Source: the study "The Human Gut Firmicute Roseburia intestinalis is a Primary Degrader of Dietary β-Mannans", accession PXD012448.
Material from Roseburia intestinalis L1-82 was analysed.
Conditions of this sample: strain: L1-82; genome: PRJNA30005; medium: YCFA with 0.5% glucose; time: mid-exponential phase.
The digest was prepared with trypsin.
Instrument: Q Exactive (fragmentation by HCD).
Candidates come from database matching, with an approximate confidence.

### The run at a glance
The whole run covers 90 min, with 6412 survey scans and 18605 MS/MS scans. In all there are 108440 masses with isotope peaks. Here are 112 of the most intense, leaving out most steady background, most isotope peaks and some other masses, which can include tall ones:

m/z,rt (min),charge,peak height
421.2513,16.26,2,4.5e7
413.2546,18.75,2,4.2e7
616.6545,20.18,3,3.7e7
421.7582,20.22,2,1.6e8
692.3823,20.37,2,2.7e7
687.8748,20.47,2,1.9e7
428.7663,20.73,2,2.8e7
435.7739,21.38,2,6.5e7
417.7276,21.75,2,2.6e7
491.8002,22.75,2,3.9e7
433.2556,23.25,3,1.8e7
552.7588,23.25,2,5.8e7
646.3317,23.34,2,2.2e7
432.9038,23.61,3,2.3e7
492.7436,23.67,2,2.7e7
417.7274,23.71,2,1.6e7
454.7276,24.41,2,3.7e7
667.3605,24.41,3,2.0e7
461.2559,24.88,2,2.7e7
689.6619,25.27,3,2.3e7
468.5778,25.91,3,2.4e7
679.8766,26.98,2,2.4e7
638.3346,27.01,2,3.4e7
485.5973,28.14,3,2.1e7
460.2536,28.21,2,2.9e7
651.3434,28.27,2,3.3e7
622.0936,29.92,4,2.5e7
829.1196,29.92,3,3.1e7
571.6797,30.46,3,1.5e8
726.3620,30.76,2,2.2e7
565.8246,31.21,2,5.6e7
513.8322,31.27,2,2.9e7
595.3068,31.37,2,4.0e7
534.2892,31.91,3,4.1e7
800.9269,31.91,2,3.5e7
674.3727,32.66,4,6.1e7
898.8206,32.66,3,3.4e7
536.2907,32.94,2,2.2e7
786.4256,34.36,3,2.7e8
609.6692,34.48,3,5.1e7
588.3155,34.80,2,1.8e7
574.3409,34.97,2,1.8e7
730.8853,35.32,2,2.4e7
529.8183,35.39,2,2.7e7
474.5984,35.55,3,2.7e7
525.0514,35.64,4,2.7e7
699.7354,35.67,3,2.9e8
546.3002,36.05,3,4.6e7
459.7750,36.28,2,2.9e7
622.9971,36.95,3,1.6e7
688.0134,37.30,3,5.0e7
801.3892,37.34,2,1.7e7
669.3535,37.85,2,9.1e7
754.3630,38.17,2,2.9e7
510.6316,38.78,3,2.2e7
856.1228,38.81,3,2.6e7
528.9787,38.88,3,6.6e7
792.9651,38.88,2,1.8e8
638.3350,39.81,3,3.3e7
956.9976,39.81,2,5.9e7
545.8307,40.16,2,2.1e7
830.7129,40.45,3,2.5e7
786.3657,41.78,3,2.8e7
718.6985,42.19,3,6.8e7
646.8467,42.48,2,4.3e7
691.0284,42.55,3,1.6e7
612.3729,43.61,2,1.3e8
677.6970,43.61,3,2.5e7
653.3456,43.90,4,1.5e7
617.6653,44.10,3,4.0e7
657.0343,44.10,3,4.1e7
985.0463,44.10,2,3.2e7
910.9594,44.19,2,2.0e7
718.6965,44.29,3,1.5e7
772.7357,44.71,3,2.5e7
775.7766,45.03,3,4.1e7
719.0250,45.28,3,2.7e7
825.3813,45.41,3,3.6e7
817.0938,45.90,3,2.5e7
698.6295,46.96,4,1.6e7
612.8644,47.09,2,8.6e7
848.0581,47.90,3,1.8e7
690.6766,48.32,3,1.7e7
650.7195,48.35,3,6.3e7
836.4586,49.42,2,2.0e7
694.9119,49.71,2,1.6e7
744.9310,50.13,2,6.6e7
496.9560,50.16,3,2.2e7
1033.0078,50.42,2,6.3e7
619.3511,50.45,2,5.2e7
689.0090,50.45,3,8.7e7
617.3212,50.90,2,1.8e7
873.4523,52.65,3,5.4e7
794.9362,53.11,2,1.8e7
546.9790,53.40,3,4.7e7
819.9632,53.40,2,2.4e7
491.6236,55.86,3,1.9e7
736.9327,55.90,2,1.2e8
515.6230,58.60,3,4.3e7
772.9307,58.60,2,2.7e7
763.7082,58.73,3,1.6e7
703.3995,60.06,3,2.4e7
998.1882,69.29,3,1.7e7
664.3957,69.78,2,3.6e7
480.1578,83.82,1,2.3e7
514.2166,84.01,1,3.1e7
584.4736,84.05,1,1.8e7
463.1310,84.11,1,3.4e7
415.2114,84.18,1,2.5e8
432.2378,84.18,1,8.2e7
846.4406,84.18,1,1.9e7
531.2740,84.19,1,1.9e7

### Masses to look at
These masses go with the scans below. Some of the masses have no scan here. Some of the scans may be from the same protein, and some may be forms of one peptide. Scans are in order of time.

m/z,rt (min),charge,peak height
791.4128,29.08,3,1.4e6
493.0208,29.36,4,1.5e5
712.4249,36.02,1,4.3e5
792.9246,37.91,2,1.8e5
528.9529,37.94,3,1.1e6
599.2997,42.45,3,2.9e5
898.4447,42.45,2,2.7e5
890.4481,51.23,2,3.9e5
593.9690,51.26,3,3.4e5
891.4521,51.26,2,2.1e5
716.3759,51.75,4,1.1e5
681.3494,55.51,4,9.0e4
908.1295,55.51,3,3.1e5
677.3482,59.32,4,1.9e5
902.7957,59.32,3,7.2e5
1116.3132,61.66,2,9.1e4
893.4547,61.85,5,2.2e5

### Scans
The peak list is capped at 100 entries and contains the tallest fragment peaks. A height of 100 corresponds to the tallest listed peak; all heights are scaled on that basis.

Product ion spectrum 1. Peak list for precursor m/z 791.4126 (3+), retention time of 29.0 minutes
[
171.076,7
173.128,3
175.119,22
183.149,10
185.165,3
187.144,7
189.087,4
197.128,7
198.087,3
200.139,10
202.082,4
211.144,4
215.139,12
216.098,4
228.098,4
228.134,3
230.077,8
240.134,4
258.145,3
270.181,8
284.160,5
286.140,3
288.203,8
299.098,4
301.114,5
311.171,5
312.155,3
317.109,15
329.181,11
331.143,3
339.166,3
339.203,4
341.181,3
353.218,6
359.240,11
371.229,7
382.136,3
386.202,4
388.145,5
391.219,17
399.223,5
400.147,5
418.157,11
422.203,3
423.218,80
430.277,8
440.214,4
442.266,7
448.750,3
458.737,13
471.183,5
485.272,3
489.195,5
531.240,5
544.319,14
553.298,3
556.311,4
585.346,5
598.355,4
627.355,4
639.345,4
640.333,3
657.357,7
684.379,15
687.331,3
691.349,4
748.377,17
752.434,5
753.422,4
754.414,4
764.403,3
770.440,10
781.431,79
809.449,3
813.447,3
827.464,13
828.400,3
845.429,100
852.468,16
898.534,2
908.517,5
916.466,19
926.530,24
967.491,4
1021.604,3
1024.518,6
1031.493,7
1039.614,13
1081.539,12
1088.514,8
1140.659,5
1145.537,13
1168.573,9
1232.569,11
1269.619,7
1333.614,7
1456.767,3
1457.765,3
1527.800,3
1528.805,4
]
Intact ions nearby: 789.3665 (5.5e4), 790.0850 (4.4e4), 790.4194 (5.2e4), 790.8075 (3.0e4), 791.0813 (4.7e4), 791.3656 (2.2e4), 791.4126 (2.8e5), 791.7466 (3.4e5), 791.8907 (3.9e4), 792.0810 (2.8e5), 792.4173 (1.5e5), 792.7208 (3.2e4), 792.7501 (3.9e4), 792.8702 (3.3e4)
Matched peaks: y1 = 175.12, y2 = 288.20, y3 = 359.24, y4 = 430.28, y5 = 544.32, y6 = 691.35, y7 = 748.38, y8 = 845.43, y8++ = 423.22, y9 = 916.47, y9++ = 458.74, y10 = 1031.49, y11 = 1088.51, y12 = 1145.54, y13 = 1232.57, y14 = 1333.61, b2 = 200.14, b3 = 329.18, b4 = 442.27, b5 = 556.31, b6 = 657.36, b7 = 770.44, b8 = 827.46, b9 = 926.53, b10 = 1039.61, b11 = 1140.66, b15 = 1456.77, b16 = 1527.80, b16++ = 764.40, y6-CH4SO = 627.36, y7-CH4SO = 684.38, y8-CH4SO = 781.43, y8-NH3 = 828.40, y8-CH4SO++ = 391.22, y9-CH4SO = 852.47, y10-CH4SO = 967.49, y11-CH4SO = 1024.52, y12-CH4SO = 1081.54, y13-CH4SO = 1168.57, y14-CH4SO = 1269.62, b3-H2O = 311.17, b3-NH3 = 312.16, b6-H2O = 639.35, b6-NH3 = 640.33, b7-H2O = 752.43, b8-H2O = 809.45, b9-H2O = 908.52, b10-H2O = 1021.60, a9 = 898.53, int. TS-H2O = 171.08, int. TI-CO = 187.14, int. TS = 189.09, int. TI-H2O = 197.13, int. NT-H2O = 198.09, int. SGG = 202.08, int. TI = 215.14, int. NT = 216.10, int. IN = 228.13, int. GGD = 230.08, int. KE-H2O = 240.13, int. KE = 258.15, int. IGV = 270.18, int. GGDA = 301.11, int. SGGD = 317.11, int. KEI-H2O = 353.22, int. KEI = 371.23, int. NTIG = 386.20, int. KEIN = 485.27, b15 13C = 1457.77, b16 13C = 1528.81
Sequence: AKEINTIGVLTSGGDAPGM[Oxidation]NAAIR (confident, 99%)
From: ATP-dependent 6-phosphofructokinase (pfkA, C7G6D2)

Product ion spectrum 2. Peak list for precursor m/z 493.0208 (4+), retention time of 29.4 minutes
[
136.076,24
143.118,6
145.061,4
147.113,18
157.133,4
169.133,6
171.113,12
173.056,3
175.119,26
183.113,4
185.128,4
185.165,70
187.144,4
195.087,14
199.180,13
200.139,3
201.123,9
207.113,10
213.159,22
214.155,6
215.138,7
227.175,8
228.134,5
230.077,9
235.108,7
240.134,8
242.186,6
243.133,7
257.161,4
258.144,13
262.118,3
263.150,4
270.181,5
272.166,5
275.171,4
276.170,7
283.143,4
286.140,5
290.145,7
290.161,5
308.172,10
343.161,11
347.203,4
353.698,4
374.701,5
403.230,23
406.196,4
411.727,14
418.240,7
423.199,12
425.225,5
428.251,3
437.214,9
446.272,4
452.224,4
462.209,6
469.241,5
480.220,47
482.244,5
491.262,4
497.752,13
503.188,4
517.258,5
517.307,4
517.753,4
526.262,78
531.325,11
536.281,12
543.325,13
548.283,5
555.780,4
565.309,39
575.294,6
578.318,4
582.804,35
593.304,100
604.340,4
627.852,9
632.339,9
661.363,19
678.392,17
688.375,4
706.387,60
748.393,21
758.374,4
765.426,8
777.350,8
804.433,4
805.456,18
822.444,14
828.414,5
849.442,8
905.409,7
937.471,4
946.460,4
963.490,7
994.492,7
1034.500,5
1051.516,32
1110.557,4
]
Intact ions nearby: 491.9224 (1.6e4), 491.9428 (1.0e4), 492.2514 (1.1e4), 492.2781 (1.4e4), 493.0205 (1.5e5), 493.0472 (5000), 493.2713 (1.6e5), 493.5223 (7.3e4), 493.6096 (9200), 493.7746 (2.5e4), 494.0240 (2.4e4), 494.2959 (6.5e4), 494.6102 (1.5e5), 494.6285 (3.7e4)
Matched peaks: y1 = 147.11, y2 = 275.17, y4 = 403.23, y5 = 531.33, y6 = 678.39, y7 = 765.43, y8 = 822.44, y8++ = 411.73, y9 = 937.47, y9++ = 469.24, y10 = 994.49, y10++ = 497.75, y11 = 1051.52, y11++ = 526.26, y12++ = 582.80, y13++ = 632.34, b2 = 195.09, b3 = 308.17, b4 = 423.20, b5 = 480.22, b6 = 593.30, b7 = 706.39, b7++ = 353.70, b8 = 805.46, y2-H2O = 257.16, y2-NH3 = 258.14, y6-NH3 = 661.36, y7-NH3 = 748.39, y7-NH3++ = 374.70, y8-H2O = 804.43, y11-H2O++ = 517.26, y11-NH3++ = 517.75, b3-H2O = 290.16, b5-H2O = 462.21, b6-H2O = 575.29, b7-H2O = 688.38, b12-H2O++ = 565.31, a5 = 452.22, int. GI-CO = 143.12, int. GS = 145.06, int. GI = 171.11, int. DG = 173.06, int. II-CO = 199.18, int. SF-CO = 207.11, int. II = 227.18, int. IGG = 228.13, int. GGD = 230.08, int. SF = 235.11, int. VIG = 270.18, int. FK = 276.17, int. GID = 286.14, int. GIDG = 343.16
Sequence: HGIDGIIVIGGDGSFKGAQK (confident, 99%)
From: ATP-dependent 6-phosphofructokinase (pfkA, C7G6D2)
Likely also present: VLIKLEYFNTSGSVKDR, charge 4, m/z 493.03; its peaks: y1 = 175.12, b2 = 213.16, y2 = 290.15, y3 = 418.24, y4 = 517.31, y5 = 604.34, y8 = 849.44, y9 = 963.49, y10 = 1110.56

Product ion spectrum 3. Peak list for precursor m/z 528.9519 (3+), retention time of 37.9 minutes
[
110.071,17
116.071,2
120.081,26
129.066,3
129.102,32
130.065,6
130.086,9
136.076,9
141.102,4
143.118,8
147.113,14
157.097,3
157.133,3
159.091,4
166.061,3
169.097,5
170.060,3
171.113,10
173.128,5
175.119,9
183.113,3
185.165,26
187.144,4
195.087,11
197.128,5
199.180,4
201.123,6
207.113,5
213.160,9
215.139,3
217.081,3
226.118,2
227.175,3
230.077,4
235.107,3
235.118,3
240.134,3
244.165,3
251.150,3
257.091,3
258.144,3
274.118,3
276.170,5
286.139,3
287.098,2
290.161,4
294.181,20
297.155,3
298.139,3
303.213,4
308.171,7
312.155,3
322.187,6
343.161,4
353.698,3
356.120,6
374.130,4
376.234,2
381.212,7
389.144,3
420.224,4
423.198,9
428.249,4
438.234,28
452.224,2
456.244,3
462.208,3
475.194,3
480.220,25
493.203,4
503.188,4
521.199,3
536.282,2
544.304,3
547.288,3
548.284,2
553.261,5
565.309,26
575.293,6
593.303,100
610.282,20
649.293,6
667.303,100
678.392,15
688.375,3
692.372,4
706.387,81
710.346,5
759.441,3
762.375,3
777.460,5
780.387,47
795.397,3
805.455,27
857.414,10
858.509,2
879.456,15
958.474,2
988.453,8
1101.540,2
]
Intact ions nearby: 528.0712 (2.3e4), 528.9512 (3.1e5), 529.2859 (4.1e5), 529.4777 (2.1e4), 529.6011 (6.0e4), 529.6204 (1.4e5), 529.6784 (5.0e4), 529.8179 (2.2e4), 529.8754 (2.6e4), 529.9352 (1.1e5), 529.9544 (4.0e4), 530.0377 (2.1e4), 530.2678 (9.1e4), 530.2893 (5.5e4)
Compared with scan 2, this peptide measures about 384.22 Da lighter. Recurring here: scan 2's b3, b4, b5, b6, b7, b7++, b8 and y1. Moved by the same mass: that scan's y6 to 294.18 (y2 here), y7 to 381.21 (y3 here), y8 to 438.23 (y4 here), y9 to 553.26 (y5 here), y10 to 610.28 (y6 here).
Matched peaks: y1 = 147.11, y2 = 294.18, y3 = 381.21, y4 = 438.23, y5 = 553.26, y6 = 610.28, y7 = 667.30, y8 = 780.39, y9 = 879.46, b2 = 195.09, b3 = 308.17, b4 = 423.20, b5 = 480.22, b6 = 593.30, b6++ = 297.16, b7 = 706.39, b7++ = 353.70, b8 = 805.46, y1-H2O = 129.10, y1-NH3 = 130.09, y2-H2O = 276.17, y4-H2O = 420.22, y7-H2O = 649.29, y8-H2O = 762.38, b3-H2O = 290.16, b5-H2O = 462.21, b6-H2O = 575.29, b7-H2O = 688.38, b12-H2O++ = 565.31, a5 = 452.22, a7 = 678.39, a8 = 777.46, int. GI-CO = 143.12, int. GI = 171.11, int. IV-CO = 185.17, int. II-CO = 199.18, int. SF-CO = 207.11, int. IV = 213.16, int. II = 227.18, int. GGD = 230.08, int. SF = 235.11, int. GID = 286.14, int. GGDG = 287.10, int. GIDG = 343.16, immonium H = 110.07, immonium F = 120.08
Sequence: HGIDGIIVIGGDGSFK (confident, 99%)
From: ATP-dependent 6-phosphofructokinase (pfkA, C7G6D2)

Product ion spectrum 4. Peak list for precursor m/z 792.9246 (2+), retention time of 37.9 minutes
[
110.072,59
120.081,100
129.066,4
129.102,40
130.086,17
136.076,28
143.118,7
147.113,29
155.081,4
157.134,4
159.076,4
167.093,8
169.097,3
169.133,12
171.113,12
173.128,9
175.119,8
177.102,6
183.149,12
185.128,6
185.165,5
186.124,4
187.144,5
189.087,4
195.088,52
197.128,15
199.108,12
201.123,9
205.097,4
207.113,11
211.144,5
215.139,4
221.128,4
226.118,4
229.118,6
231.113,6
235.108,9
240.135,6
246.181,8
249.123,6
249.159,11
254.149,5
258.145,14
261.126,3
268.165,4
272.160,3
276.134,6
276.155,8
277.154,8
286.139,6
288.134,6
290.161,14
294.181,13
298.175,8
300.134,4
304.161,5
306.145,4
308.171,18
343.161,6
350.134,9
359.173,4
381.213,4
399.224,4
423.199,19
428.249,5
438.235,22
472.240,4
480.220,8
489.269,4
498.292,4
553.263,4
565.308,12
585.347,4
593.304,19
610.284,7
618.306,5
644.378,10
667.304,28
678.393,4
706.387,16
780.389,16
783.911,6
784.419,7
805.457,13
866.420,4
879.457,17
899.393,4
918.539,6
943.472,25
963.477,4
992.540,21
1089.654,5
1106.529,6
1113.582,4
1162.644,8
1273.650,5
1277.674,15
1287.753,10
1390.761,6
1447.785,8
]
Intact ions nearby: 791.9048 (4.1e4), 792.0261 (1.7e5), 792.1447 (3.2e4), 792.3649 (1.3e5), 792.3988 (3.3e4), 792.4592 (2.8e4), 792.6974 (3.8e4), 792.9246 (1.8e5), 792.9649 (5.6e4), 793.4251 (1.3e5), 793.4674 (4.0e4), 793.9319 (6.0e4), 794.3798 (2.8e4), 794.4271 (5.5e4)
Same neutral mass as scan 3, at another charge and at about the same time. The peaks in common include that scan's y2, y3, y4, y5, y6, y7, y8 and y9.
Matched peaks: y1 = 147.11, y2 = 294.18, y3 = 381.21, y4 = 438.24, y5 = 553.26, y6 = 610.28, y7 = 667.30, y8 = 780.39, y9 = 879.46, y10 = 992.54, y12 = 1162.64, y13 = 1277.67, y14 = 1390.76, y15 = 1447.79, b2 = 195.09, b3 = 308.17, b4 = 423.20, b5 = 480.22, b6 = 593.30, b7 = 706.39, b8 = 805.46, b9 = 918.54, y1-H2O = 129.10, y1-NH3 = 130.09, y2-NH3 = 277.15, b3-H2O = 290.16, b12-H2O++ = 565.31, b14-H2O = 1273.65, a2 = 167.09, a7 = 678.39, parent-H2O++ = 783.91, int. GI-CO = 143.12, int. GI = 171.11, int. ID-CO = 201.12, int. SF-CO = 207.11, int. ID = 229.12, int. SF = 235.11, int. GID = 286.14, int. GIDG = 343.16, int. IDGI = 399.22, immonium H = 110.07, immonium F = 120.08, parent-H2O++ 13C = 784.42
Sequence: HGIDGIIVIGGDGSFK (confident, 99%)
From: ATP-dependent 6-phosphofructokinase (pfkA, C7G6D2)
Likely also present: AGFTSIM[Oxidation]FDGSHYPIDENVEK, charge 3, m/z 791.70; its peaks: b2 = 129.07, b3 = 276.13, y2 = 276.16, y4 = 489.27, y5 = 618.31, y8 = 943.47, y9 = 1106.53

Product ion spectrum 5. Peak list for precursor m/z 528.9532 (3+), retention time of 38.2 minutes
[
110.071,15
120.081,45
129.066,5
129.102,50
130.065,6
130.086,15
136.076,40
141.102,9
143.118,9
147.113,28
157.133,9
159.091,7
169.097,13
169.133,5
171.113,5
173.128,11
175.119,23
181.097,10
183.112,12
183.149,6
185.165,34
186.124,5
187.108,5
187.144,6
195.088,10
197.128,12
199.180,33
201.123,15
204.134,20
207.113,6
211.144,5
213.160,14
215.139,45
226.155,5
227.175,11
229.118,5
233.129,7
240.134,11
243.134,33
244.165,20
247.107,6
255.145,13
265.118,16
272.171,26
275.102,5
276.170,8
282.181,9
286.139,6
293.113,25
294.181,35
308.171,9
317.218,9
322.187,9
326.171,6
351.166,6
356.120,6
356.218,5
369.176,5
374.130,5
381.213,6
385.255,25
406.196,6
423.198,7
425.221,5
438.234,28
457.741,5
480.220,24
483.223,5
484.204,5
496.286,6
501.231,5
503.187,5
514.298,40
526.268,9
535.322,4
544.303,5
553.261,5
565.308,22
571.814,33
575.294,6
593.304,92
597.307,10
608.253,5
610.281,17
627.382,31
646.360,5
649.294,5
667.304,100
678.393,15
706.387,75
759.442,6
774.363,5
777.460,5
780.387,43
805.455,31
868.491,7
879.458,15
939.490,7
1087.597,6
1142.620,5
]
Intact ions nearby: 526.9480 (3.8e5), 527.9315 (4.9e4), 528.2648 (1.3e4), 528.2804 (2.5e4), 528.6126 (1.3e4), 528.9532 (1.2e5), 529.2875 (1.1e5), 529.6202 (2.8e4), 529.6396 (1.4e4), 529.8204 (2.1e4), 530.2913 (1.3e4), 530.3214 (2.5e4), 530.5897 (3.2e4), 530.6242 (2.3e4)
Same neutral mass as scan 4, in a different charge state and at about the same time. Shared peaks include that scan's y2, y3, y4, y5, y6, y7, y8 and y9.
Matched peaks: y1 = 147.11, y2 = 294.18, y3 = 381.21, y4 = 438.23, y5 = 553.26, y6 = 610.28, y7 = 667.30, y8 = 780.39, y9 = 879.46, b2 = 195.09, b3 = 308.17, b4 = 423.20, b5 = 480.22, b6 = 593.30, b7 = 706.39, b8 = 805.46, y1-H2O = 129.10, y1-NH3 = 130.09, y2-H2O = 276.17, y7-H2O = 649.29, b6-H2O = 575.29, b12-H2O++ = 565.31, a7 = 678.39, a8 = 777.46, int. GI-CO = 143.12, int. GI = 171.11, int. IV-CO = 185.17, int. II-CO = 199.18, int. ID-CO = 201.12, int. IV = 213.16, int. II = 227.18, int. ID = 229.12, int. GID = 286.14, immonium H = 110.07, immonium F = 120.08
Sequence: HGIDGIIVIGGDGSFK (confident, 99%)
From: ATP-dependent 6-phosphofructokinase (pfkA, C7G6D2)

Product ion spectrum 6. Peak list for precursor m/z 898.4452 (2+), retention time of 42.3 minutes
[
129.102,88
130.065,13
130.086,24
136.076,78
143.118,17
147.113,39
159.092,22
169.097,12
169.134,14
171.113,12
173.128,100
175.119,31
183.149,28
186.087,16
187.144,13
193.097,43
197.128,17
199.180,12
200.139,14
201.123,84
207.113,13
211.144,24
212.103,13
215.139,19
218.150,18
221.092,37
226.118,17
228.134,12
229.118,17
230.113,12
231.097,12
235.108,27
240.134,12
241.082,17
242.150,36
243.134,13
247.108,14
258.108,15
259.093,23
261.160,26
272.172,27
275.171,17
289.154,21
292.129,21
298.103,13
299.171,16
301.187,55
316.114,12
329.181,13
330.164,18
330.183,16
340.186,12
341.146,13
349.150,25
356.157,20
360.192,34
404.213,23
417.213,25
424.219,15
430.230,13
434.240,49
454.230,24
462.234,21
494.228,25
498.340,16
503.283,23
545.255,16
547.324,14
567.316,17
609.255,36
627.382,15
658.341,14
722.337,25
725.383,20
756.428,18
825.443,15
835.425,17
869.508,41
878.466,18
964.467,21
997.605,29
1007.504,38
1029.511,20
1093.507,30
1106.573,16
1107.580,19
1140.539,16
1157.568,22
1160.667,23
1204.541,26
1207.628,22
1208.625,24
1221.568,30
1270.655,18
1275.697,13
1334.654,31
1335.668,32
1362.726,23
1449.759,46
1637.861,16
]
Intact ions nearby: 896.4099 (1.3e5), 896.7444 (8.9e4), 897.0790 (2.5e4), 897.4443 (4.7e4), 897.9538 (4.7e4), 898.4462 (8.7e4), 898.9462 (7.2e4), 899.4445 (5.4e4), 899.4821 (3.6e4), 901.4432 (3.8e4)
Matched peaks: y1 = 147.11, y2 = 218.15, y4 = 494.23, y5 = 609.26, y6 = 722.34, y7 = 835.43, y8 = 964.47, y9 = 1093.51, y10 = 1221.57, y11 = 1334.65, b2 = 221.09, b3 = 292.13, b4 = 349.15, b5 = 462.23, y1-H2O = 129.10, y1-NH3 = 130.09, y2-H2O = 200.14, y2-NH3 = 201.12, y3-H2O = 329.18, y3-NH3 = 330.16, y4-CH4SO = 430.23, y5-CH4SO = 545.26, y6-CH4SO = 658.34, y9-CH4SO = 1029.51, y10-CH4SO = 1157.57, y10-NH3 = 1204.54, y11-CH4SO = 1270.66, a2 = 193.10, a5 = 434.24, int. AGL = 242.15, immonium Y = 136.08, y11 13C = 1335.67
Sequence: GYAGLLQEEIIDM[Oxidation]EAK (confident, 99%)
From: ATP-dependent 6-phosphofructokinase (pfkA, C7G6D2)

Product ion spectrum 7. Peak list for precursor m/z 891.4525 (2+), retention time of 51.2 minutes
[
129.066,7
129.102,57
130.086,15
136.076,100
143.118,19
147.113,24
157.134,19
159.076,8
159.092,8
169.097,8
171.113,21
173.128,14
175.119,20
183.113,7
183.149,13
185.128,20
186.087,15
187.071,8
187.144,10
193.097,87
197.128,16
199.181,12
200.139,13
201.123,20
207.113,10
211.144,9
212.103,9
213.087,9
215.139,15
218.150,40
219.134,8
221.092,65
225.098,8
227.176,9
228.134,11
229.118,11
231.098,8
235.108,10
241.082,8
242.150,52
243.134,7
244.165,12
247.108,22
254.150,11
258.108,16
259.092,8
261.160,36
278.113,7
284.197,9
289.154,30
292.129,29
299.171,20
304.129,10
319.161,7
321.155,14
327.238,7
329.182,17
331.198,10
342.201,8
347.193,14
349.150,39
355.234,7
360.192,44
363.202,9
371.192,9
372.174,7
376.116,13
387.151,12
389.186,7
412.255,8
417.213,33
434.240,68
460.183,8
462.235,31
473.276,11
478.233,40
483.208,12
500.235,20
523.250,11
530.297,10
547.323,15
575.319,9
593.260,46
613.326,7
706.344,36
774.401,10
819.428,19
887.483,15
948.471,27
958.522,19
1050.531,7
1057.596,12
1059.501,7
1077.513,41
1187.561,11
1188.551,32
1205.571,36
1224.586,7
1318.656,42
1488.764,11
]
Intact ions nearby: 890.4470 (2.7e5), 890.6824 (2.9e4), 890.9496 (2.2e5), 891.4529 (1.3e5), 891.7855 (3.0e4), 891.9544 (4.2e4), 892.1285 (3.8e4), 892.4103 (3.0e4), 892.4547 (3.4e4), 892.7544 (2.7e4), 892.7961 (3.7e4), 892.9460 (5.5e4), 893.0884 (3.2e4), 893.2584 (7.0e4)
Matched peaks: y1 = 147.11, y2 = 218.15, y3 = 347.19, y4 = 478.23, y5 = 593.26, y6 = 706.34, y7 = 819.43, y8 = 948.47, y9 = 1077.51, y10 = 1205.57, y11 = 1318.66, y13 = 1488.76, b2 = 221.09, b3 = 292.13, b4 = 349.15, b5 = 462.24, b6 = 575.32, y1-H2O = 129.10, y1-NH3 = 130.09, y2-H2O = 200.14, y2-NH3 = 201.12, y3-H2O = 329.18, y9-H2O = 1059.50, y10-H2O = 1187.56, y10-NH3 = 1188.55, a2 = 193.10, a4 = 321.16, a5 = 434.24, a6 = 547.32, int. AG = 129.07, int. GL-CO = 143.12, int. GL = 171.11, int. LL-CO = 199.18, int. YA-CO = 207.11, int. EI-CO = 215.14, int. LL = 227.18, int. ID = 229.12, int. EE-CO = 231.10, int. YA = 235.11, int. EE-H2O = 241.08, int. LQ = 242.15, int. EI = 243.13, int. QE = 258.11, int. EE = 259.09, int. GLL = 284.20, int. IID = 342.20, int. LLQ = 355.23, int. LQE = 371.19, int. EEI = 372.17, int. DME = 376.12, int. QEE = 387.15, int. GLLQ = 412.26, int. LQEE = 500.24, immonium Y = 136.08
Sequence: GYAGLLQEEIIDMEAK with an M+2 precursor (confident, 99%)
From: ATP-dependent 6-phosphofructokinase (pfkA, C7G6D2)

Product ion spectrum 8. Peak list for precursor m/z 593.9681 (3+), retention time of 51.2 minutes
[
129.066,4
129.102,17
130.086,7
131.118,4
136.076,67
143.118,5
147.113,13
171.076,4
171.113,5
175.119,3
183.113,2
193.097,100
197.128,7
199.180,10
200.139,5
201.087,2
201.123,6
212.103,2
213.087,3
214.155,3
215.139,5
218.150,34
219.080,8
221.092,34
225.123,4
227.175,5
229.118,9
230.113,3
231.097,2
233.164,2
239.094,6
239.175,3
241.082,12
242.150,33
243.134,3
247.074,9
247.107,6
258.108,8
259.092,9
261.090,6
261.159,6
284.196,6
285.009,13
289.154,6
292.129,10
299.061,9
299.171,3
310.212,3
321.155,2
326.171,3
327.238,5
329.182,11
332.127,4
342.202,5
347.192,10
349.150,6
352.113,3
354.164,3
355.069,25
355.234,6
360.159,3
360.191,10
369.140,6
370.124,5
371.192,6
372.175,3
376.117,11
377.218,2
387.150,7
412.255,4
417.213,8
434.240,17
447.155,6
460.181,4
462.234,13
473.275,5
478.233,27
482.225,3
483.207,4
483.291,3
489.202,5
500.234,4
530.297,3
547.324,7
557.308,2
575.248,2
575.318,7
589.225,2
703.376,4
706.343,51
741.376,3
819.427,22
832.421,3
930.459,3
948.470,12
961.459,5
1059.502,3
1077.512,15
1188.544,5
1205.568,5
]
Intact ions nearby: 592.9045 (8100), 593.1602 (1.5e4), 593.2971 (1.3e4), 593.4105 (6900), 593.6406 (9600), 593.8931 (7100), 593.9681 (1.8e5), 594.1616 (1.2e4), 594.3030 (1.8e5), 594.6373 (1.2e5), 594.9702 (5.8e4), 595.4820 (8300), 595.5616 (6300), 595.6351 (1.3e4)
Against scan 6, this peptide measures about 15.99 Da lighter. Shared peaks include scan 6's b2, b3, b4, b5, y1 and y2. Moved by the same mass: that scan's y4 to 478.23, y6 to 706.34, y7 to 819.43, y8 to 948.47, y9 to 1077.51.
Matched peaks: y1 = 147.11, y2 = 218.15, y3 = 347.19, y4 = 478.23, y6 = 706.34, y7 = 819.43, y8 = 948.47, y9 = 1077.51, y10 = 1205.57, b2 = 221.09, b3 = 292.13, b4 = 349.15, b5 = 462.23, b6 = 575.32, b7 = 703.38, b8 = 832.42, b9 = 961.46, y1-H2O = 129.10, y1-NH3 = 130.09, y2-H2O = 200.14, y2-NH3 = 201.12, y3-H2O = 329.18, y5-H2O = 575.25, y8-H2O = 930.46, y9-H2O = 1059.50, y10-NH3 = 1188.54, b6-H2O = 557.31, a2 = 193.10, a4 = 321.16, a5 = 434.24, a6 = 547.32, int. AG = 129.07, int. GL-CO = 143.12, int. GL = 171.11, int. LL-CO = 199.18, int. EA = 201.09, int. LQ-CO = 214.16, int. EI-CO = 215.14, int. DM-CO = 219.08, int. EI-H2O = 225.12, int. LL = 227.18, int. ID = 229.12, int. QE-CO = 230.11, int. EE-CO = 231.10, int. EE-H2O = 241.08, int. LQ = 242.15, int. EI = 243.13, int. DM = 247.07, int. QE = 258.11, int. EE = 259.09, int. ME = 261.09, int. GLL = 284.20, int. MEA = 332.13, int. IID = 342.20, int. EEI-H2O = 354.16, int. LLQ = 355.23, int. IDM = 360.16, int. QEE-H2O = 369.14, int. LQE = 371.19, int. EEI = 372.18, int. DME = 376.12, int. QEE = 387.15, int. GLLQ = 412.26, int. DMEA = 447.16, int. IDME = 489.20, int. LQEE = 500.23, immonium Y = 136.08
Sequence: GYAGLLQEEIIDMEAK (confident, 99%)
From: ATP-dependent 6-phosphofructokinase (pfkA, C7G6D2)

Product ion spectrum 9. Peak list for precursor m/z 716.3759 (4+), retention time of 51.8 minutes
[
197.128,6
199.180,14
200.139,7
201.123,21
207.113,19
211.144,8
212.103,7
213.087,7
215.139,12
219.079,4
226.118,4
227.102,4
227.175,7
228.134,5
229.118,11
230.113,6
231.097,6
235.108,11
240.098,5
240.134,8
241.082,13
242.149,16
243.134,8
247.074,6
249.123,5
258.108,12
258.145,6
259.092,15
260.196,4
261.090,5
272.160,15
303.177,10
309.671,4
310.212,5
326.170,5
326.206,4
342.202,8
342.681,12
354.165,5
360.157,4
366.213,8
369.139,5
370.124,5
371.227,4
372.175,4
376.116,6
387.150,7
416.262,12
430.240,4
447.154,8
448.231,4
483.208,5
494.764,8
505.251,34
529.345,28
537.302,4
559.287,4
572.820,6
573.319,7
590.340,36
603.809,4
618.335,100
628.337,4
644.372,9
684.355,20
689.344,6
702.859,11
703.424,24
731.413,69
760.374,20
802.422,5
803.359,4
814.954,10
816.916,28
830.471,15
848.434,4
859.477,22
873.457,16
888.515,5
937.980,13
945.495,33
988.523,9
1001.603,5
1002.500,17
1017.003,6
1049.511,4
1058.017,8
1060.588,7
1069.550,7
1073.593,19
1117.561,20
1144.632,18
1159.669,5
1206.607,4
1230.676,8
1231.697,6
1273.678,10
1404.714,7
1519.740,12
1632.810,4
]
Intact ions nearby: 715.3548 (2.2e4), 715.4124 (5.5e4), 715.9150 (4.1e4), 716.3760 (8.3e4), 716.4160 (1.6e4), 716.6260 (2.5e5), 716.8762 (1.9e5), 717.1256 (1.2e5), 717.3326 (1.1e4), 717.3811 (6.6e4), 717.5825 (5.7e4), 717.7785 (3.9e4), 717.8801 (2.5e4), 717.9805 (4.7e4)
Matched peaks: y2 = 303.18, y3 = 416.26, y4 = 529.35, y5 = 644.37, y7 = 830.47, y8 = 945.50, y9 = 1073.59, y9++ = 537.30, y10 = 1144.63, y10++ = 572.82, y11 = 1273.68, y12 = 1404.71, y12++ = 702.86, y13 = 1519.74, y13++ = 760.37, y14++ = 816.92, y15++ = 873.46, y16++ = 937.98, y17++ = 1002.50, b4 = 448.23, b5 = 505.25, b6 = 618.34, b6++ = 309.67, b7 = 731.41, b7++ = 366.21, b8 = 859.48, b8++ = 430.24, b9 = 988.52, b9++ = 494.76, b10 = 1117.56, b10++ = 559.29, b18++ = 1017.00, y11-H2O++ = 628.34, b19-NH3++ = 1058.02, a6 = 590.34, a7 = 703.42, int. LL-CO = 199.18, int. AK = 200.14, int. ID-CO = 201.12, int. YA-CO = 207.11, int. EI-CO = 215.14, int. DM-CO = 219.08, int. LL = 227.18, int. ID = 229.12, int. QE-CO = 230.11, int. EE-CO = 231.10, int. YA = 235.11, int. QE-H2O = 240.10, int. EE-H2O = 241.08, int. LQ = 242.15, int. EI = 243.13, int. DM = 247.07, int. QE = 258.11, int. EE = 259.09, int. ME = 261.09, int. IID = 342.20, int. EEI-H2O = 354.17, int. IDM = 360.16, int. QEE-H2O = 369.14, int. EEI = 372.18, int. DME = 376.12, int. QEE = 387.15, int. DMEA = 447.15, y10++ 13C = 573.32
Sequence: RGYAGLLQEEIIDMEAKDVSDIIQR (confident, 99%)
From: ATP-dependent 6-phosphofructokinase (pfkA, C7G6D2)

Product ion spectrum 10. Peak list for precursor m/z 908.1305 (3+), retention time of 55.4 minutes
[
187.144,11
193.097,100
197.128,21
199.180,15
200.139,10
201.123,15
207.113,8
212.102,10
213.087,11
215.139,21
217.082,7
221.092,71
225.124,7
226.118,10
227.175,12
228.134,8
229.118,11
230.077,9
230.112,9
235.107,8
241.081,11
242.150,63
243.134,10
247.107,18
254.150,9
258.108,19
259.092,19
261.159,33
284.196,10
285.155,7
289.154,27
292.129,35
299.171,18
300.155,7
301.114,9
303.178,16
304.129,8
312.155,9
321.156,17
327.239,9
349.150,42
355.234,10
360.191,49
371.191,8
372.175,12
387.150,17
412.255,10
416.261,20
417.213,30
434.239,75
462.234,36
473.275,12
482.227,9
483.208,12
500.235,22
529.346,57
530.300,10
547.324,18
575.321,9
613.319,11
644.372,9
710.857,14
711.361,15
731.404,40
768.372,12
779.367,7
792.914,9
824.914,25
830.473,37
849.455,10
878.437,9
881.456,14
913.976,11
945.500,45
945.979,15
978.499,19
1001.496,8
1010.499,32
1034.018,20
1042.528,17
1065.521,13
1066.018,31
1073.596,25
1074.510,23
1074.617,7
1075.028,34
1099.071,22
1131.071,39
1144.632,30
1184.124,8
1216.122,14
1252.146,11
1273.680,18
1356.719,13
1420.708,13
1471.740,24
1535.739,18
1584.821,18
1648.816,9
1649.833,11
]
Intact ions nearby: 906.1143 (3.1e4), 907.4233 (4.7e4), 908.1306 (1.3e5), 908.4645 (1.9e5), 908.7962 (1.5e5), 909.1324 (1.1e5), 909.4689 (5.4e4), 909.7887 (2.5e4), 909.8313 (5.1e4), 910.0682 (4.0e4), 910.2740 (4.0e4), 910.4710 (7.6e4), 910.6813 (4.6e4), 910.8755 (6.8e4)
Compared with scan 6, the neutral mass is about 926.49 Da heavier. The peaks in common include scan 6's b2, b3, b4 and b5. Shifted by that mass: scan 6's y1 to 1073.60 (y9 here), y2 to 1144.63 (y10 here), y4 to 1420.71 (y12 here), y5 to 1535.74 (y13 here), y6 to 1648.82 (y14 here).
Matched peaks: y2 = 303.18, y3 = 416.26, y4 = 529.35, y5 = 644.37, y6 = 731.40, y7 = 830.47, y8 = 945.50, y9 = 1073.60, y10 = 1144.63, y11 = 1273.68, y12 = 1420.71, y12++ = 710.86, y13 = 1535.74, y13++ = 768.37, y14 = 1648.82, y14++ = 824.91, y15++ = 881.46, y16++ = 945.98, y17++ = 1010.50, y19++ = 1131.07, y21++ = 1216.12, b2 = 221.09, b3 = 292.13, b4 = 349.15, b5 = 462.23, b6 = 575.32, y12-CH4SO = 1356.72, y13-CH4SO = 1471.74, y14-CH4SO = 1584.82, y14-CH4SO++ = 792.91, y15-CH4SO++ = 849.46, y16-CH4SO++ = 913.98, y17-CH4SO++ = 978.50, y17-H2O++ = 1001.50, y18-H2O++ = 1065.52, y18-NH3++ = 1066.02, y19-CH4SO++ = 1099.07, y21-CH4SO++ = 1184.12, a2 = 193.10, a4 = 321.16, a5 = 434.24, a6 = 547.32, int. LL-CO = 199.18, int. AK = 200.14, int. ID-CO = 201.12, int. YA-CO = 207.11, int. EI-CO = 215.14, int. EI-H2O = 225.12, int. LL = 227.18, int. ID = 229.12, int. QE-CO = 230.11, int. YA = 235.11, int. EE-H2O = 241.08, int. LQ = 242.15, int. EI = 243.13, int. QE = 258.11, int. EE = 259.09, int. GLL = 284.20, int. LLQ = 355.23, int. LQE = 371.19, int. EEI = 372.18, int. QEE = 387.15, int. GLLQ = 412.26, int. LQEE = 500.24, y12++ 13C = 711.36, y14 13C = 1649.83
Sequence: GYAGLLQEEIIDM[Oxidation]EAKDVSDIIQR (confident, 99%)
From: ATP-dependent 6-phosphofructokinase (pfkA, C7G6D2)

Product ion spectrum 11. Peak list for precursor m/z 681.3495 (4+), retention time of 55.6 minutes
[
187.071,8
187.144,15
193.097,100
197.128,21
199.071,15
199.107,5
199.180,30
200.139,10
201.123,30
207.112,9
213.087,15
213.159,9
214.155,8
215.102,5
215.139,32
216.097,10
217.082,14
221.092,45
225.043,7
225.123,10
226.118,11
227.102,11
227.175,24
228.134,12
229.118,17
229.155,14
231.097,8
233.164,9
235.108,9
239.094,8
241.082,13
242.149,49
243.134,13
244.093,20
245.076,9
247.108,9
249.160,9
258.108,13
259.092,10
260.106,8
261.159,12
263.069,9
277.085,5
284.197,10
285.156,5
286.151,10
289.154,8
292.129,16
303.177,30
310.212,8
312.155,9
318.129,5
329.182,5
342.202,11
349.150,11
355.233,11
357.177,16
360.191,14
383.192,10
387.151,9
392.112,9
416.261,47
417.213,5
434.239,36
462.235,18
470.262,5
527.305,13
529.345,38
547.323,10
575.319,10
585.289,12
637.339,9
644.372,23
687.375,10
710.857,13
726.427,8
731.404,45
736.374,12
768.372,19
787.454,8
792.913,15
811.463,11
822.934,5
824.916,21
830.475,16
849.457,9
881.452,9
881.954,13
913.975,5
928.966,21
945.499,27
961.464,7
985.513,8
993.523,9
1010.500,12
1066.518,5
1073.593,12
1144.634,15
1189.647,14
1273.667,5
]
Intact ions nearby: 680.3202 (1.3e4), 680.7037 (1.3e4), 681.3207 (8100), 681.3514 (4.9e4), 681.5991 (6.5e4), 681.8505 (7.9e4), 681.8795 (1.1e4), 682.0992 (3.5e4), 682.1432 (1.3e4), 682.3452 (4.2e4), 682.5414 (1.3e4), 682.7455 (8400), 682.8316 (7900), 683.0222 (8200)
Same neutral mass as scan 10, at another charge and at about the same time. Shared peaks include scan 10's y9, y10, y11, y12++, y13++, y14++, y15++ and y17++.
Matched peaks: y2 = 303.18, y3 = 416.26, y4 = 529.35, y5 = 644.37, y6 = 731.40, y7 = 830.48, y8 = 945.50, y9 = 1073.59, y10 = 1144.63, y11 = 1273.67, y11++ = 637.34, y12++ = 710.86, y13++ = 768.37, y14++ = 824.92, y15++ = 881.45, y17++ = 1010.50, b2 = 221.09, b3 = 292.13, b4 = 349.15, b5 = 462.24, b6 = 575.32, b9 = 961.46, y2-NH3 = 286.15, y13-CH4SO++ = 736.37, y14-CH4SO++ = 792.91, y15-CH4SO++ = 849.46, a2 = 193.10, a5 = 434.24, a6 = 547.32, int. AGL = 242.15, int. GLL = 284.20, int. EAK = 329.18, int. IID = 342.20, int. LLQ = 355.23, int. QEE = 387.15, int. DM[Oxidation]E = 392.11, int. DIIQ = 470.26, y15++ 13C = 881.95
Sequence: GYAGLLQEEIIDM[Oxidation]EAKDVSDIIQR (confident, 99%)
From: ATP-dependent 6-phosphofructokinase (pfkA, C7G6D2)

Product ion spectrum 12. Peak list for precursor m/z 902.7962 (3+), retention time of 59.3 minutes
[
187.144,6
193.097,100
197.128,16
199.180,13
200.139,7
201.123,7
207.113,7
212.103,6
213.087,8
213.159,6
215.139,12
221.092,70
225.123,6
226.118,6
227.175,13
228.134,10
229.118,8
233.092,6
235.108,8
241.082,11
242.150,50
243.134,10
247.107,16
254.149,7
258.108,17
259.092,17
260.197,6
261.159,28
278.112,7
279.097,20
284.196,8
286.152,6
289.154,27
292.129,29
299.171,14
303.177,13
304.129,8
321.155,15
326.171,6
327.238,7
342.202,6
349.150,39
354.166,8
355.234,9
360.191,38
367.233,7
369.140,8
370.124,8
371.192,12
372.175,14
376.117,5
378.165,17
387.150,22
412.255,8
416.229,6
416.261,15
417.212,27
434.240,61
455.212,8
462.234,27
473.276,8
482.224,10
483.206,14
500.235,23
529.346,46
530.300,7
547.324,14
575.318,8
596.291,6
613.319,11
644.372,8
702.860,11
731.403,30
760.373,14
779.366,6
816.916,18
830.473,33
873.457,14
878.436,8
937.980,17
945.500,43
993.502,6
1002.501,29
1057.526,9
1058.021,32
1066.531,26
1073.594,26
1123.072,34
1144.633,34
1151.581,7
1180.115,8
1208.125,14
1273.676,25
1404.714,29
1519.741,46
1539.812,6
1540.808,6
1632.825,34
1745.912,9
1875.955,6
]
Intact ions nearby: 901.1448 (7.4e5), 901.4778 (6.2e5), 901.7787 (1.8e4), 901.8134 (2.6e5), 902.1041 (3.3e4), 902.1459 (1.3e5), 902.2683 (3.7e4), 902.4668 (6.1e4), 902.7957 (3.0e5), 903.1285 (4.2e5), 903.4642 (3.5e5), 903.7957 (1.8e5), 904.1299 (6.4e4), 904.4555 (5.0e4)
Compared with scan 11, the neutral mass is about 16.00 Da lighter. Recurring here: scan 11's y4, y5, y6, y7, y8, y9, y10 and y11. Moved by the same mass, divided by the ion's charge: scan 11's y12++ to 702.86, y13++ to 760.37, y14++ to 816.92, y15++ to 873.46, y17++ to 1002.50.
Matched peaks: y2 = 303.18, y3 = 416.26, y4 = 529.35, y5 = 644.37, y6 = 731.40, y7 = 830.47, y8 = 945.50, y9 = 1073.59, y10 = 1144.63, y11 = 1273.68, y12 = 1404.71, y12++ = 702.86, y13 = 1519.74, y13++ = 760.37, y14 = 1632.83, y14++ = 816.92, y15 = 1745.91, y15++ = 873.46, y16++ = 937.98, y17++ = 1002.50, y18++ = 1066.53, y19++ = 1123.07, y21++ = 1208.13, b2 = 221.09, b3 = 292.13, b4 = 349.15, b5 = 462.23, b6 = 575.32, y2-NH3 = 286.15, y17-H2O++ = 993.50, y18-NH3++ = 1058.02, b10-NH3 = 1057.53, a2 = 193.10, a4 = 321.16, a5 = 434.24, a6 = 547.32, int. LL-CO = 199.18, int. AK = 200.14, int. ID-CO = 201.12, int. YA-CO = 207.11, int. EI-CO = 215.14, int. EI-H2O = 225.12, int. LL = 227.18, int. ID = 229.12, int. YA = 235.11, int. EE-H2O = 241.08, int. LQ = 242.15, int. EI = 243.13, int. QE = 258.11, int. EE = 259.09, int. GLL = 284.20, int. IID = 342.20, int. EEI-H2O = 354.17, int. LLQ = 355.23, int. QEE-H2O = 369.14, int. LQE = 371.19, int. EEI = 372.18, int. DME = 376.12, int. QEE = 387.15, int. GLLQ = 412.26, int. LQEE = 500.24
Sequence: GYAGLLQEEIIDMEAKDVSDIIQR (confident, 99%)
From: ATP-dependent 6-phosphofructokinase (pfkA, C7G6D2)

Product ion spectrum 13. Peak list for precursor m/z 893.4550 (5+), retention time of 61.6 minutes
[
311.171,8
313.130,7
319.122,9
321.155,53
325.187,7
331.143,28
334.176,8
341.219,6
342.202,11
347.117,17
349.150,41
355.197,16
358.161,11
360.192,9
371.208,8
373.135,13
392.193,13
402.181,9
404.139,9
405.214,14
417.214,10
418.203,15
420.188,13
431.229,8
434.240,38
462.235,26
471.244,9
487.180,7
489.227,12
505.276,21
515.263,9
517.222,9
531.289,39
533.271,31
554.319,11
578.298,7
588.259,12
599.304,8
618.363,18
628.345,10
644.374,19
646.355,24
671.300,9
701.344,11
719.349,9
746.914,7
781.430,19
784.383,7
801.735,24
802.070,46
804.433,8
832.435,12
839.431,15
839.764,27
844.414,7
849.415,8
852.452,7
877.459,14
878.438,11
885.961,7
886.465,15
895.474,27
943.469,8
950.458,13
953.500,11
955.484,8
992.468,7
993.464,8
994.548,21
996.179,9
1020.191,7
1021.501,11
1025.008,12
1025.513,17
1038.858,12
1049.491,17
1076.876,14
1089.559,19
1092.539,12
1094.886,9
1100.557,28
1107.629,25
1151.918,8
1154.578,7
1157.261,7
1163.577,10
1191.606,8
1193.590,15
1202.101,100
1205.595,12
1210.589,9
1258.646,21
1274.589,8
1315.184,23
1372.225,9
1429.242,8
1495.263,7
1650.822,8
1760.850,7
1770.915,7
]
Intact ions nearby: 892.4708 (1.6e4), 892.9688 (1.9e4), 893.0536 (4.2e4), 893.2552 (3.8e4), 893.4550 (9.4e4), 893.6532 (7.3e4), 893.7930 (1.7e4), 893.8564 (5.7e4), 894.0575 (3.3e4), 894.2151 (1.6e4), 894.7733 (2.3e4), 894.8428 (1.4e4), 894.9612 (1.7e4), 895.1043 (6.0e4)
Matched peaks: y3 = 418.20, y4 = 531.29, y5 = 644.37, y6 = 781.43, y7 = 895.47, y8 = 994.55, y9 = 1107.63, y9++ = 554.32, y10++ = 618.36, y12++ = 746.91, y13++ = 804.43, y14 = 1770.92, y14++ = 885.96, y15++ = 943.47, y16++ = 1025.01, y19++ = 1202.10, y19+++ = 801.74, y20++ = 1258.65, y20+++ = 839.43, y21++ = 1315.18, y23++ = 1429.24, y24+++ = 996.18, y26+++ = 1038.86, y28++ = 1650.82, b4 = 349.15, b5 = 462.24, b6 = 533.27, b7 = 646.36, b8 = 832.44, b9 = 992.47, b10 = 1049.49, y7-H2O = 877.46, y7-NH3 = 878.44, y19-NH3++ = 1193.59, b4-H2O = 331.14, b6-H2O = 515.26, b7-H2O = 628.35, a4 = 321.16, a5 = 434.24, a6 = 505.28, int. WC[Carbamidomethyl]-CO = 319.12, int. GYI = 334.18, int. DIL = 342.20, int. WC[Carbamidomethyl] = 347.12, int. PEK = 355.20, int. EDI = 358.16, int. ALW = 371.21, int. DEQ = 373.14, int. C[Carbamidomethyl]GIA = 402.18, int. WC[Carbamidomethyl]G = 404.14, int. AGYI = 405.21, int. EDIL = 471.24, int. LWC[Carbamidomethyl]G = 517.22, y19+++ 13C = 802.07, y20+++ 13C = 839.76, y14++ 13C = 886.47, b9 13C = 993.46, y16++ 13C = 1025.51
Sequence: GAGYIALWC[Carbamidomethyl]GIAN[Deamidated]GAEDILLPEKYDYDEQKLVNHIIENR with an M+1 precursor (tentative, 55%); else GAGYIALWC[Carbamidomethyl]GIANGAEDILLPEKYDYDEQKLVNHIIENR with an M+2 precursor (doubtful, 35%)
Deamidation and a 13C precursor both add about 1 Da.
From: ATP-dependent 6-phosphofructokinase (pfkA, C7G6D2)

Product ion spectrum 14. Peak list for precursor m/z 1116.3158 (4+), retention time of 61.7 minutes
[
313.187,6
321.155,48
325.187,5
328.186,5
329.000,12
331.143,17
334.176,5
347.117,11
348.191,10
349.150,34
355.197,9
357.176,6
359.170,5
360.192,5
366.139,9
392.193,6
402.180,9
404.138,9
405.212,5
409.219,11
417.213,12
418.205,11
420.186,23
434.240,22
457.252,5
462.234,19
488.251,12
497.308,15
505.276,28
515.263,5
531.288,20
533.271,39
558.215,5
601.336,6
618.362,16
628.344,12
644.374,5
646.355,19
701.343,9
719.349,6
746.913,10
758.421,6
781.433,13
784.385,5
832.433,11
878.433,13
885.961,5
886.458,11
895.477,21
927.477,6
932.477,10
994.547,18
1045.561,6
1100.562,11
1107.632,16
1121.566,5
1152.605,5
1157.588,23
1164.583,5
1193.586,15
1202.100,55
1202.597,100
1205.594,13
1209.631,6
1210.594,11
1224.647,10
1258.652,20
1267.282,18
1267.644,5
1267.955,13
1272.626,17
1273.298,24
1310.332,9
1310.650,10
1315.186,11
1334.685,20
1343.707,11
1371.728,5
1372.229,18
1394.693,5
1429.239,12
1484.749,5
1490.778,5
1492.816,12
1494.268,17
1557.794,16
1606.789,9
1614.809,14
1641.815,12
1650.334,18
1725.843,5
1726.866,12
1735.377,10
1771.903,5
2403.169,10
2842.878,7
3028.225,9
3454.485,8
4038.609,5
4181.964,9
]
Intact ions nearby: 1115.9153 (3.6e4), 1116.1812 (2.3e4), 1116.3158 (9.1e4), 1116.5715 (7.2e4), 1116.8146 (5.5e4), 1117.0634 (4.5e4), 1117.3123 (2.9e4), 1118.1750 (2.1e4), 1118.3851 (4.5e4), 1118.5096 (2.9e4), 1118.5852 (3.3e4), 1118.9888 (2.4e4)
Matched peaks: y3 = 418.21, y4 = 531.29, y5 = 644.37, y6 = 781.43, y7 = 895.48, y8 = 994.55, y9 = 1107.63, y10++ = 618.36, y12 = 1492.82, y12++ = 746.91, y14++ = 885.96, y19 = 2403.17, y19++ = 1202.10, y20++ = 1258.65, y21++ = 1315.19, y22++ = 1371.73, y23++ = 1429.24, y26++ = 1557.79, y27++ = 1614.81, y28++ = 1650.33, y28+++ = 1100.56, y30++ = 1735.38, y31+++ = 1210.59, y32+++ = 1272.63, y33+++ = 1310.33, b4 = 349.15, b5 = 462.23, b6 = 533.27, b7 = 646.36, b8 = 832.43, b34+++ = 1273.30, y7-NH3 = 878.43, y19-NH3++ = 1193.59, y24-H2O++ = 1484.75, y28-NH3++ = 1641.82, y30-NH3++ = 1726.87, b4-H2O = 331.14, b6-H2O = 515.26, b7-H2O = 628.34, b31-NH3++ = 1725.84, a4 = 321.16, a5 = 434.24, a6 = 505.28, int. GYI = 334.18, int. WC[Carbamidomethyl] = 347.12, int. YIA = 348.19, int. PEK = 355.20, int. IEN = 357.18, int. C[Carbamidomethyl]GIA = 402.18, int. WC[Carbamidomethyl]G = 404.14, int. AGYI = 405.21, y14++ 13C = 886.46, y19++ 13C = 1202.60, y22++ 13C = 1372.23
Sequence: GAGYIALWC[Carbamidomethyl]GIANGAEDILLPEKYDYDEQKLVNHIIENR with an M+1 precursor (confident, 99%)
From: ATP-dependent 6-phosphofructokinase (pfkA, C7G6D2)

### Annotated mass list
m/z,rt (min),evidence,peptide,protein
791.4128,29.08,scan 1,AKEINTIGVLTSGGDAPGM[Oxidation]NAAIR,pfkA
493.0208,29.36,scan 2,HGIDGIIVIGGDGSFKGAQK,pfkA
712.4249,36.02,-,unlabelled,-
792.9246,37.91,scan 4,HGIDGIIVIGGDGSFK,pfkA
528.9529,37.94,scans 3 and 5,HGIDGIIVIGGDGSFK,pfkA
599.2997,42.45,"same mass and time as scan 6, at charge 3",GYAGLLQEEIIDM[Oxidation]EAK,pfkA
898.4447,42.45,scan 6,GYAGLLQEEIIDM[Oxidation]EAK,pfkA
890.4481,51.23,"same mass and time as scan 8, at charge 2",GYAGLLQEEIIDMEAK,pfkA
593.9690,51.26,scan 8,GYAGLLQEEIIDMEAK,pfkA
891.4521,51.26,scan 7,GYAGLLQEEIIDMEAK with an M+2 precursor,pfkA
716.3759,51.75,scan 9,RGYAGLLQEEIIDMEAKDVSDIIQR,pfkA
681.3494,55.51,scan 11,GYAGLLQEEIIDM[Oxidation]EAKDVSDIIQR,pfkA
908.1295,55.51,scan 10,GYAGLLQEEIIDM[Oxidation]EAKDVSDIIQR,pfkA
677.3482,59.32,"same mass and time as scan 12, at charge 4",GYAGLLQEEIIDMEAKDVSDIIQR,pfkA
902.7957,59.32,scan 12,GYAGLLQEEIIDMEAKDVSDIIQR,pfkA
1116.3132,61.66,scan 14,GAGYIALWC[Carbamidomethyl]GIANGAEDILLPEKYDYDEQKLVNHIIENR with an M+1 precursor,pfkA
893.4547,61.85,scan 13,GAGYIALWC[Carbamidomethyl]GIAN[Deamidated]GAEDILLPEKYDYDEQKLVNHIIENR with an M+1 precursor (uncertain),pfkA

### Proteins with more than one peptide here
- Scans 1, 2, 3, 4, 5, 6, 7, 8, 9, 10, 11, 12, 13 and 14: 7 peptides of ATP-dependent 6-phosphofructokinase (pfkA, C7G6D2). These scans cover residues 2-25, 43-67, 96-115 and 176-214 of its 324 residues.